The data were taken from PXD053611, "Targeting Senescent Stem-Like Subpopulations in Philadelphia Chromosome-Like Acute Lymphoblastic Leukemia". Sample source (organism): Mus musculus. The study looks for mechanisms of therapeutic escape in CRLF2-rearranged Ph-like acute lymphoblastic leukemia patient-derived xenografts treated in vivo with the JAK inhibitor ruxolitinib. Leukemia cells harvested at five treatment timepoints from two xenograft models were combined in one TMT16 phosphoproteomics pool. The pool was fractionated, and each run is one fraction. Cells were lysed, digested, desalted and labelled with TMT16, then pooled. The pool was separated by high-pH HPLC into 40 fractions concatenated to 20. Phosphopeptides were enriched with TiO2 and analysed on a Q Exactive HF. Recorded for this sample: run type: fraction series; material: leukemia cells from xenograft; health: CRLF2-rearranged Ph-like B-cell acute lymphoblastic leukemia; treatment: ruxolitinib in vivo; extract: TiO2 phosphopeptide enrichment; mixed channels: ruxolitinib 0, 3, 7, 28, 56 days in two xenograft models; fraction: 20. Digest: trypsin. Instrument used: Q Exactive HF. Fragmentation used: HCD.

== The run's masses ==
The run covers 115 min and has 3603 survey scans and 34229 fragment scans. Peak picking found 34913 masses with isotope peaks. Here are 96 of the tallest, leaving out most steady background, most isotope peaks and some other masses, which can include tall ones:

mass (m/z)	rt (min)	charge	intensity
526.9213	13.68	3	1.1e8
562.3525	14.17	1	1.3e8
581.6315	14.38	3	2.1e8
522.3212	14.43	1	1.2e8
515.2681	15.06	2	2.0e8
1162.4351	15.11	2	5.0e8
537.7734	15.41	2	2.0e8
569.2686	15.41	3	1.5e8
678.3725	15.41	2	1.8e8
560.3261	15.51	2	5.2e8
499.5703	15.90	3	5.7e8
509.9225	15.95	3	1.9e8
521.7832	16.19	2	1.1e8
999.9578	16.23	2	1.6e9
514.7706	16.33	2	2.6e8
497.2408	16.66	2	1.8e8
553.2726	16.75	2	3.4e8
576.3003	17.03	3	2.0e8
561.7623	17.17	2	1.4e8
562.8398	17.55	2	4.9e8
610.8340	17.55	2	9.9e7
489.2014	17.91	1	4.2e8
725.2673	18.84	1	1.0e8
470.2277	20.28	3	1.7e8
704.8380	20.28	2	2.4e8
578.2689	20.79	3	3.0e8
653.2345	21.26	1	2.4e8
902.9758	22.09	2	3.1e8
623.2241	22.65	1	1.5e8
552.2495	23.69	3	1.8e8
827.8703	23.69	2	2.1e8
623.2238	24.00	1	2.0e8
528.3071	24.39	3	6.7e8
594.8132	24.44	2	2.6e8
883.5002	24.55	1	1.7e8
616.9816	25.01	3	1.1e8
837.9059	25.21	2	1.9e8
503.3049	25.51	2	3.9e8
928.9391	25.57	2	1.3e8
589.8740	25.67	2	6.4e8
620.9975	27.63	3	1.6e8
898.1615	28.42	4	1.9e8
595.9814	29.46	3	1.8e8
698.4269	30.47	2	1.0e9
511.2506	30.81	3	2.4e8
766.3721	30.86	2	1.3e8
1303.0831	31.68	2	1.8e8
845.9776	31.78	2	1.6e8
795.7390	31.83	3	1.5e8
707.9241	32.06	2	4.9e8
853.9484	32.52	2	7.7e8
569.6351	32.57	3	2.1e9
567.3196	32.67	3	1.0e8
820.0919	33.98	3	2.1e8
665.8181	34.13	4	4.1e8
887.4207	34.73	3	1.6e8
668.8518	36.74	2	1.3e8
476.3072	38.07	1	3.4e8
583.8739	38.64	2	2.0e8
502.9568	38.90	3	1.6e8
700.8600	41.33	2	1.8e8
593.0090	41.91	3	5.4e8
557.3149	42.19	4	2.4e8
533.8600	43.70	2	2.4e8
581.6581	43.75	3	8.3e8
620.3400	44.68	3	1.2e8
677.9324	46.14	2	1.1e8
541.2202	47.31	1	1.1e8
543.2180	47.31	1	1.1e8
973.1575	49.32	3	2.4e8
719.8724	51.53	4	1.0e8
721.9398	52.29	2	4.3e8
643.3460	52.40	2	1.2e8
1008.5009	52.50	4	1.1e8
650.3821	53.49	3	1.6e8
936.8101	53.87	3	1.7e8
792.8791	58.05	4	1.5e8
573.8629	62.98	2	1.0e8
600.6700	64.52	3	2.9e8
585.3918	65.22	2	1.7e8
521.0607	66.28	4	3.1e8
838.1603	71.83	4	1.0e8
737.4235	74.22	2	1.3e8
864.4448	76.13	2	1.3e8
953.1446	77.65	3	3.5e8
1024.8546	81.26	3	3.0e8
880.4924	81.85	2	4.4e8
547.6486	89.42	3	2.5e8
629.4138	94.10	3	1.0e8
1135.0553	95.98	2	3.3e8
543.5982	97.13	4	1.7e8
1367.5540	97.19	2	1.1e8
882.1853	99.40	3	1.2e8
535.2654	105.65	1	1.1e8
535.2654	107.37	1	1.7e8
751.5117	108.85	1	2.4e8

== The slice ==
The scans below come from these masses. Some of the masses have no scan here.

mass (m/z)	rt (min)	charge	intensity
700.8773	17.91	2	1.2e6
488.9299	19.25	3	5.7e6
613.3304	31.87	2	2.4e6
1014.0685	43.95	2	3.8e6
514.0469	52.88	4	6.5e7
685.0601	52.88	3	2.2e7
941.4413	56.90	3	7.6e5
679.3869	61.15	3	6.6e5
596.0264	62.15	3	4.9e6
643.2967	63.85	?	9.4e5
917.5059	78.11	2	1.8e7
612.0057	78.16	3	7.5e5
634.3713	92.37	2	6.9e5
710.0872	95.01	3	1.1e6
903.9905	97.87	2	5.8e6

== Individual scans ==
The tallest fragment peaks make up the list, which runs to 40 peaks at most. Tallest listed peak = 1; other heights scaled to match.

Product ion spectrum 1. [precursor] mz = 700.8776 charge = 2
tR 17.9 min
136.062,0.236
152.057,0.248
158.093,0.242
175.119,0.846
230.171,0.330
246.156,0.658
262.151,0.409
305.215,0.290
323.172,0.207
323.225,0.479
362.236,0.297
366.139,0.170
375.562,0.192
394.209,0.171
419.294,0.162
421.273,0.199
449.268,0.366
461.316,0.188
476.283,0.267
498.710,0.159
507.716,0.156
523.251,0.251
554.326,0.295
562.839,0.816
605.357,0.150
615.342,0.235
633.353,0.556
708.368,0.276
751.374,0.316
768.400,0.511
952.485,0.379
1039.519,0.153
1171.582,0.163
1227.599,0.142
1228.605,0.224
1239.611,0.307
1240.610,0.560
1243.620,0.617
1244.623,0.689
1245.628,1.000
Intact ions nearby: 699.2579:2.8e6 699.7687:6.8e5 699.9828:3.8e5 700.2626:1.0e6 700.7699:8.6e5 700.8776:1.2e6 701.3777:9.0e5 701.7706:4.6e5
What each peak is:
y_1-NH3: 158.093
y_1: 175.119
y_2: 246.156
tag ion: 305.215
PPQ internal: 323.172
b_1: 362.236
PPQA internal: 394.209
a_2: 421.273
b_2: 449.268
PPQAE internal: 523.251
a_4: 605.357
b_4-H2O: 615.342
b_4: 633.353
y_7-NH3: 751.374
y_7: 768.400
y_9: 952.485
y_10: 1039.519
Candidates:
- [TMTpro]-GSPSPPQAEAR | high, 99%

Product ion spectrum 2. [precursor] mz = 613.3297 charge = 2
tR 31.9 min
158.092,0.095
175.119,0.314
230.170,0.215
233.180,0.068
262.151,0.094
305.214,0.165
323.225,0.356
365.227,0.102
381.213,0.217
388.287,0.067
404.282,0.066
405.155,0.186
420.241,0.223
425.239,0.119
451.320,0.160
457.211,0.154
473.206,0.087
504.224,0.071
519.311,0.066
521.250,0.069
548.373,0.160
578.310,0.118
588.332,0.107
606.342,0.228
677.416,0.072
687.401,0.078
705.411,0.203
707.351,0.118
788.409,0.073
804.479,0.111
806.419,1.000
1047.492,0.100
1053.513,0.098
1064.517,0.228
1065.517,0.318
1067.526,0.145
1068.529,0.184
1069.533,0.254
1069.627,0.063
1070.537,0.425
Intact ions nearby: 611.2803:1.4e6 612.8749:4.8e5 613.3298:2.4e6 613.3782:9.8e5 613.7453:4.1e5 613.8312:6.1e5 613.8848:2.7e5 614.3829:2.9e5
What each peak is:
y_1-NH3: 158.092
y_1: 175.119
y_2: 262.151
tag ion: 305.214
y_3-NH3: 405.155
b_1: 420.241
y_4-NH3: 504.224
b_2: 519.311
y_4: 521.250
b_3-H2O: 588.332
b_3: 606.342
a_4: 677.416
b_4-H2O: 687.401
b_4: 705.411
y_6: 707.351
y_7-H2O: 788.409
b_5: 804.479
y_7: 806.419
Candidates:
- [TMTpro]-DVSVVC[Carbamidomethyl]SR | high, 99%

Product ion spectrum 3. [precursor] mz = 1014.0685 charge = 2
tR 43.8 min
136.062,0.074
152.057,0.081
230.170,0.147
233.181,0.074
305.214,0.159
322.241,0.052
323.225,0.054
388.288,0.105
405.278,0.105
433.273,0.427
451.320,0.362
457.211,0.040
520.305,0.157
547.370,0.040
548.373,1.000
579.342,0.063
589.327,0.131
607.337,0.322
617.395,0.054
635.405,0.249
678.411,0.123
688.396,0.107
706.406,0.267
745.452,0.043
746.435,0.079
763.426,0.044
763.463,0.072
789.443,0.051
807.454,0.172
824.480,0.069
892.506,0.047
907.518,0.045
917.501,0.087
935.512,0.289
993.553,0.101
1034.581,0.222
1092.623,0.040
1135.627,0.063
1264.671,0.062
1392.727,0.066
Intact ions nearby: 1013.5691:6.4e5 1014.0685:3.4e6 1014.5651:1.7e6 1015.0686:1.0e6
What each peak is:
tag ion: 305.214
a_1: 405.278
b_1: 433.273
y_1: 451.320
b_2: 520.305
y_2: 548.373
a_3: 579.342
b_3-H2O: 589.327
b_3: 607.337
y_3-H2O: 617.395
y_3: 635.405
a_4: 678.411
b_4-H2O: 688.396
b_4: 706.406
y_4-H2O: 745.452
y_4-NH3: 746.435
y_4: 763.463
b_5-H2O: 789.443
b_5: 807.454
y_5: 892.506
a_6: 907.518
b_6-H2O: 917.501
b_6: 935.512
y_6: 993.553
b_7: 1034.581
y_7: 1092.623
b_8: 1135.627
b_9: 1264.671
b_10: 1392.727
Candidates:
- [TMTpro]-QSSVTQVTEQSPK[TMTpro] | high, 99%

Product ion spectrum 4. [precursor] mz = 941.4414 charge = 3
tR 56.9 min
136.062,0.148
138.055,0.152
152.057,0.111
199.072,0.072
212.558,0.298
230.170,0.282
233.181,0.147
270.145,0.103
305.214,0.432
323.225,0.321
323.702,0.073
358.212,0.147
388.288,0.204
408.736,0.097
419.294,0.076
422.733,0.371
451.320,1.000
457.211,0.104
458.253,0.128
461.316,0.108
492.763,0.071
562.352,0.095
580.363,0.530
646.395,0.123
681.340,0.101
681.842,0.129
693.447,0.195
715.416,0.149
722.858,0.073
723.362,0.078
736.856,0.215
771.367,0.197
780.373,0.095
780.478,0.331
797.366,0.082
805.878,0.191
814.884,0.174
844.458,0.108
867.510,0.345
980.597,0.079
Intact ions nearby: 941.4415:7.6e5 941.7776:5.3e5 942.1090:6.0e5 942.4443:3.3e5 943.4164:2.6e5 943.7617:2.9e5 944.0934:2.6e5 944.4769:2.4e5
What each peak is:
tag ion: 305.214
b_3^2: 323.702
b_4-H3PO4^2: 358.212
b_5-H3PO4^2: 422.733
y_1: 451.320
b_6-H3PO4^2: 458.253
b_1: 461.316
y_2-H2O: 562.352
y_2: 580.363
b_3: 646.395
y_9^2: 681.842
y_3: 693.447
b_4-H3PO4: 715.416
y_4: 780.478
b_5-H3PO4: 844.458
y_5: 867.510
y_6: 980.597
Candidates:
- [TMTpro]-RANS[Phospho]EASSSEGQSS[Phospho]LSSLEK[TMTpro] | very low, 30%
- [TMTpro]-RANS[Phospho]EASSSEGQS[Phospho]SLSSLEK[TMTpro] | very low, 25%
- [TMTpro]-RANS[Phospho]EASSS[Phospho]EGQSSLSSLEK[TMTpro] | very low, 15%
- [TMTpro]-RANS[Phospho]EASS[Phospho]SEGQSSLSSLEK[TMTpro] | very low, 15%

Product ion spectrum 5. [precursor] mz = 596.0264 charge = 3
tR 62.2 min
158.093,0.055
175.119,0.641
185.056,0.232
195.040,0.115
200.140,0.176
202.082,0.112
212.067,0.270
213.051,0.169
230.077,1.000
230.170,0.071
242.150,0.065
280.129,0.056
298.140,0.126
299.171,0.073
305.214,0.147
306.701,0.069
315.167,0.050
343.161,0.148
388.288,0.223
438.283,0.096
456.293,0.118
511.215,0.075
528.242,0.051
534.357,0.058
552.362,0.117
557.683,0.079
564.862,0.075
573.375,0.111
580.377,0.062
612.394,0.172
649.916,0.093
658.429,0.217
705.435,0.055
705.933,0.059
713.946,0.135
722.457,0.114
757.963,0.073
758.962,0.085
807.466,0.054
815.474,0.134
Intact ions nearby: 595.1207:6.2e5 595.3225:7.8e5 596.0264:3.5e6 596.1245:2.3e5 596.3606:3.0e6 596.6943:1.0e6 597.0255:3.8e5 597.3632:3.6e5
What each peak is:
y_1-NH3: 158.093
y_1: 175.119
a_2: 202.082
b_2-H2O: 212.067
b_2-NH3: 213.051
b_2: 230.077
IQ internal: 242.150
IQG internal: 299.171
tag ion: 305.214
y_5^2: 306.701
a_3: 315.167
b_3: 343.161
PAIR internal: 438.283
b_5-NH3: 511.215
b_5: 528.242
TK[TMTpro] internal: 534.357
y_12^3: 557.683
y_7-NH3^2: 564.862
y_7^2: 573.375
y_5: 612.394
y_9-NH3^2: 649.916
y_9^2: 658.429
y_10-NH3^2: 713.946
y_10^2: 722.457
Candidates:
- DNIQGITK[TMTpro]PAIRR | high, 99%

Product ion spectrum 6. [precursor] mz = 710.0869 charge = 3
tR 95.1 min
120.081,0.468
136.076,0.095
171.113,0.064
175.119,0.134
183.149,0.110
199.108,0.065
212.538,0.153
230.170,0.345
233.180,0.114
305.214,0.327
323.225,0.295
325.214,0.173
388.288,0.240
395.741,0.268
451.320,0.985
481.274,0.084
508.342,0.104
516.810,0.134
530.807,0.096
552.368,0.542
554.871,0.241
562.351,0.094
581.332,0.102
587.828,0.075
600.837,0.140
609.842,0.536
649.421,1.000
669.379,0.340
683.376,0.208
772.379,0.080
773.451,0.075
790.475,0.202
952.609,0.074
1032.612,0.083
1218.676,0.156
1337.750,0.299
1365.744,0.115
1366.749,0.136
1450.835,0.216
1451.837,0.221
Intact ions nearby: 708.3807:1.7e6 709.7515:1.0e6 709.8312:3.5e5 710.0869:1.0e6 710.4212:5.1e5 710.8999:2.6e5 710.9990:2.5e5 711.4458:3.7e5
What each peak is:
imm(F): 120.081
PT-CO internal: 171.113
PT internal: 199.108
tag ion: 305.214
y_3^2: 325.214
b_4^2: 395.741
y_1: 451.320
b_6^2: 481.274
b_7^2: 530.807
y_2: 552.368
b_8^2: 581.332
b_9-H2O^2: 600.837
b_9^2: 609.842
y_3: 649.421
b_10^2: 683.376
b_4-NH3: 773.451
b_4: 790.475
b_9: 1218.676
a_10: 1337.750
b_10: 1365.744
b_10+i: 1366.749
Candidates:
- [TMTpro]-TRLDNGVTGFIPTK[TMTpro] with an M+1 precursor | high, 99%

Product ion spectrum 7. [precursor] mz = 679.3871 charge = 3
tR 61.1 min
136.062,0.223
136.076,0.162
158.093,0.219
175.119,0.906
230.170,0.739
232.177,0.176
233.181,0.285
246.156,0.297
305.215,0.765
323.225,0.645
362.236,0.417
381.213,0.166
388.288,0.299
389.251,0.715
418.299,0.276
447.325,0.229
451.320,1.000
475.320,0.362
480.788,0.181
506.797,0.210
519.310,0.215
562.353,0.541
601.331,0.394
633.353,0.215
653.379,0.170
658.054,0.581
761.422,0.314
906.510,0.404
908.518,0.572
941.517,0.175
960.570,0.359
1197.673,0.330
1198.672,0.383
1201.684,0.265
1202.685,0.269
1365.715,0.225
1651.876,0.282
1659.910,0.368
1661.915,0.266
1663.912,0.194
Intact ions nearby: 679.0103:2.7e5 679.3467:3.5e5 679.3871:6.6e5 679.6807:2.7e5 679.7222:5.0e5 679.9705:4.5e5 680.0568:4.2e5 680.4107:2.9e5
What each peak is:
tag ion: 305.215
b_1: 362.236
a_2: 447.325
y_1: 451.320
b_2: 475.320
y_6^2: 480.788
b_3: 562.353
y_3: 653.379
parent-CH4SO^3: 658.054
y_6: 960.570
Candidates:
- [TMTpro]-GISPM[Oxidation]NRPPLSDK[TMTpro] | high, 99%

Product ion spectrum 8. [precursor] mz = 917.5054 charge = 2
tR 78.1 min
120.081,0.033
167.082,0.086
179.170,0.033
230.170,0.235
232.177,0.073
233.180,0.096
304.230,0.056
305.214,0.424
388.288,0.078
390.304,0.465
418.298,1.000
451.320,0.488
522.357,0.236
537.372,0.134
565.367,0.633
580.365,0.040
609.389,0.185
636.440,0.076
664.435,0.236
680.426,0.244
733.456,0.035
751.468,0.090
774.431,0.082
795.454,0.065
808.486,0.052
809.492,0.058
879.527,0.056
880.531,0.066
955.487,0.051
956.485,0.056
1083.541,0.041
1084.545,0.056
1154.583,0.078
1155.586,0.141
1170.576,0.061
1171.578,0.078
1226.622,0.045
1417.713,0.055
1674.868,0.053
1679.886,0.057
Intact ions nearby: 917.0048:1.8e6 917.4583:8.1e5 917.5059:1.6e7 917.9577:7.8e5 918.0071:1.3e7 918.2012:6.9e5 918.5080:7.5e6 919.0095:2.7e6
What each peak is:
imm(F): 120.081
tag ion: 305.214
a_1: 390.304
b_1: 418.298
y_1: 451.320
y_2: 522.357
a_2: 537.372
b_2: 565.367
y_3: 609.389
a_3: 636.440
b_3: 664.435
y_4: 680.426
b_4-H2O: 733.456
b_4: 751.468
y_5: 795.454
b_5: 808.486
b_6: 879.527
y_6: 955.487
y_6+i: 956.485
y_8: 1083.541
b_8: 1154.583
y_9: 1170.576
y_9+i: 1171.578
Candidates:
- [TMTpro]-LFVSGAC[Carbamidomethyl]DASAK[TMTpro] | high, 99%

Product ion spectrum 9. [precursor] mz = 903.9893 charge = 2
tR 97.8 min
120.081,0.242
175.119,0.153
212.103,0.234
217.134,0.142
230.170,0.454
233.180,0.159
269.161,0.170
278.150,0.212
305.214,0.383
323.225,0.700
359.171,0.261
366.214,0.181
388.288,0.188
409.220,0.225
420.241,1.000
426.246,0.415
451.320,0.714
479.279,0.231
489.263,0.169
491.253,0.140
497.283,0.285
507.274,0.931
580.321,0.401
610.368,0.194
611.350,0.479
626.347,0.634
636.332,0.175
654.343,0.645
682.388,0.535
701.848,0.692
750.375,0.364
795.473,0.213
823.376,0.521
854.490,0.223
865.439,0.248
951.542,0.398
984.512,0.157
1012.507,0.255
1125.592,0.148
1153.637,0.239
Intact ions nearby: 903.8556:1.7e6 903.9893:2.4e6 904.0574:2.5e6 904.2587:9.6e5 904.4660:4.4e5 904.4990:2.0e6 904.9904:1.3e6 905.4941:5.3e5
What each peak is:
imm(F): 120.081
PN internal: 212.103
tag ion: 305.214
FPN internal: 359.171
b_1: 420.241
y_1: 451.320
a_2: 479.279
b_2-H2O: 489.263
b_2: 507.274
y_2: 611.350
a_3: 626.347
b_3-H2O: 636.332
b_3: 654.343
y_3: 682.388
y_4: 795.473
b_5: 865.439
a_6: 984.512
b_6: 1012.507
b_7: 1125.592
y_7: 1153.637
Candidates:
- [TMTpro]-DSFPNFLAC[Carbamidomethyl]K[TMTpro] | high, 99%

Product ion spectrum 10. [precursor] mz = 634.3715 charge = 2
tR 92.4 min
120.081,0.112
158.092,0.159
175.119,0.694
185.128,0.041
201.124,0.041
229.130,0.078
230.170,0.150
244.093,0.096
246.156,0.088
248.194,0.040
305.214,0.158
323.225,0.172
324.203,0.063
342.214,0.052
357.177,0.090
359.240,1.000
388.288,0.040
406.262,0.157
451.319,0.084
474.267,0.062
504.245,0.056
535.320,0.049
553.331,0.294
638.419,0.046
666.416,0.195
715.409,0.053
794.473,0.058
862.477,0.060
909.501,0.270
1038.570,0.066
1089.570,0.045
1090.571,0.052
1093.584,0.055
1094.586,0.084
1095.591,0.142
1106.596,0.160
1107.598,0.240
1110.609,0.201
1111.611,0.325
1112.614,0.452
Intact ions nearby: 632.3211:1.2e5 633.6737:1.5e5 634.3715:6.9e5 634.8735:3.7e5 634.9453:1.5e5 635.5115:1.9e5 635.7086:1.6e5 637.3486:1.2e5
What each peak is:
imm(F): 120.081
y_1-NH3: 158.092
y_1: 175.119
y_2-NH3: 229.130
y_2: 246.156
tag ion: 305.214
QEV internal: 357.177
b_1: 406.262
y_4: 474.267
b_2-H2O: 535.320
b_2: 553.331
a_3: 638.419
b_3: 666.416
y_6: 715.409
b_4: 794.473
y_7: 862.477
Candidates:
- [TMTpro]-TFLQEVAR | high, 99%

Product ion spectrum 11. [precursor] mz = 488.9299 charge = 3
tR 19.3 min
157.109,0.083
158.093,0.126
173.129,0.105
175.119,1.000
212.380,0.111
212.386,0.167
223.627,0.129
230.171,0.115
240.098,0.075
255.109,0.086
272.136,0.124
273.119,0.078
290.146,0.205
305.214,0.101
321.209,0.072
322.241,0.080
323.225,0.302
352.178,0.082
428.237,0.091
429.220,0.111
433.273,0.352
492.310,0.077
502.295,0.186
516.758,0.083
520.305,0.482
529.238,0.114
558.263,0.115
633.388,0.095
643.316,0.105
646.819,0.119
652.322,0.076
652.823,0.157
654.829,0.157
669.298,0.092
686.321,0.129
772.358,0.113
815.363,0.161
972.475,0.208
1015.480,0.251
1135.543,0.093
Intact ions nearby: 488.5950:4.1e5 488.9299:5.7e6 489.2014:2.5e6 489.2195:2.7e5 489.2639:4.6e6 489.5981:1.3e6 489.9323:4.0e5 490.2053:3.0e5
What each peak is:
y_1-H2O: 157.109
y_1-NH3: 158.093
y_1: 175.119
y_3^2: 223.627
y_2-H2O: 272.136
y_2-NH3: 273.119
y_2: 290.146
tag ion: 305.214
y_5^2: 352.178
y_3-H2O: 428.237
y_3-NH3: 429.220
b_1: 433.273
a_2: 492.310
b_2-H2O: 502.295
y_8^2: 516.758
b_2: 520.305
QERD internal: 529.238
y_4-NH3: 558.263
b_3: 633.388
y_5-NH3: 686.321
y_6-NH3: 815.363
y_8-NH3: 1015.480
Candidates:
- [TMTpro]-QSLEQERDR | high, 99%

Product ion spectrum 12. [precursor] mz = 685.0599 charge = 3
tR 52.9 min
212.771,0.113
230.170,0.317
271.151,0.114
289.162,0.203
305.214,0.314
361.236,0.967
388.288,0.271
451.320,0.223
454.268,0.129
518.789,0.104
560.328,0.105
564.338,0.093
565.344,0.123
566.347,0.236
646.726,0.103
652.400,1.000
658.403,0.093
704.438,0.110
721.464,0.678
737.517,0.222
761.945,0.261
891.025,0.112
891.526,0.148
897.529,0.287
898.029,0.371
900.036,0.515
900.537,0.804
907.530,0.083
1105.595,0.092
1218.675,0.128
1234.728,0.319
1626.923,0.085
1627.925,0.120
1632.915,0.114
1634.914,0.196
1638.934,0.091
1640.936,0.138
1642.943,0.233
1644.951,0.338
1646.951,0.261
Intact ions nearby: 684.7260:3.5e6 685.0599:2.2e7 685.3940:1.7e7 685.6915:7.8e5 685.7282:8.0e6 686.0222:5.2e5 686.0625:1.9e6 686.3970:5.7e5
What each peak is:
tag ion: 305.214
y_3^2: 361.236
y_1: 451.320
y_5^2: 454.268
y_6^2: 518.789
parent-H3PO4^3: 652.400
y_3-NH3: 704.438
y_3: 721.464
b_1: 737.517
y_5: 907.530
y_7-H3PO4: 1105.595
y_8-H3PO4: 1218.675
b_6-H3PO4: 1234.728
Candidates:
- [TMTpro]-K[TMTpro]LS[Phospho]EADNRK[TMTpro] | high, 99%

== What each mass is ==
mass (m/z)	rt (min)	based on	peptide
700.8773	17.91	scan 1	[TMTpro]-GSPSPPQAEAR
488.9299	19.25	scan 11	[TMTpro]-QSLEQERDR
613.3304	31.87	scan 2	[TMTpro]-DVSVVC[Carbamidomethyl]SR
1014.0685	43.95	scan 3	[TMTpro]-QSSVTQVTEQSPK[TMTpro]
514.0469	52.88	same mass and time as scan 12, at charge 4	[TMTpro]-K[TMTpro]LS[Phospho]EADNRK[TMTpro]
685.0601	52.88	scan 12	[TMTpro]-K[TMTpro]LS[Phospho]EADNRK[TMTpro]
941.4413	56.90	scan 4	[TMTpro]-RANS[Phospho]EASSSEGQSS[Phospho]LSSLEK[TMTpro] (site uncertain)
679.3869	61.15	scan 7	[TMTpro]-GISPM[Oxidation]NRPPLSDK[TMTpro]
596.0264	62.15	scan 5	DNIQGITK[TMTpro]PAIRR
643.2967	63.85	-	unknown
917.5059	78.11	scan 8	[TMTpro]-LFVSGAC[Carbamidomethyl]DASAK[TMTpro]
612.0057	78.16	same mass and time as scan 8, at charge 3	[TMTpro]-LFVSGAC[Carbamidomethyl]DASAK[TMTpro]
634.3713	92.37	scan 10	[TMTpro]-TFLQEVAR
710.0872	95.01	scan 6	[TMTpro]-TRLDNGVTGFIPTK[TMTpro] with an M+1 precursor
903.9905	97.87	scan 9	[TMTpro]-DSFPNFLAC[Carbamidomethyl]K[TMTpro]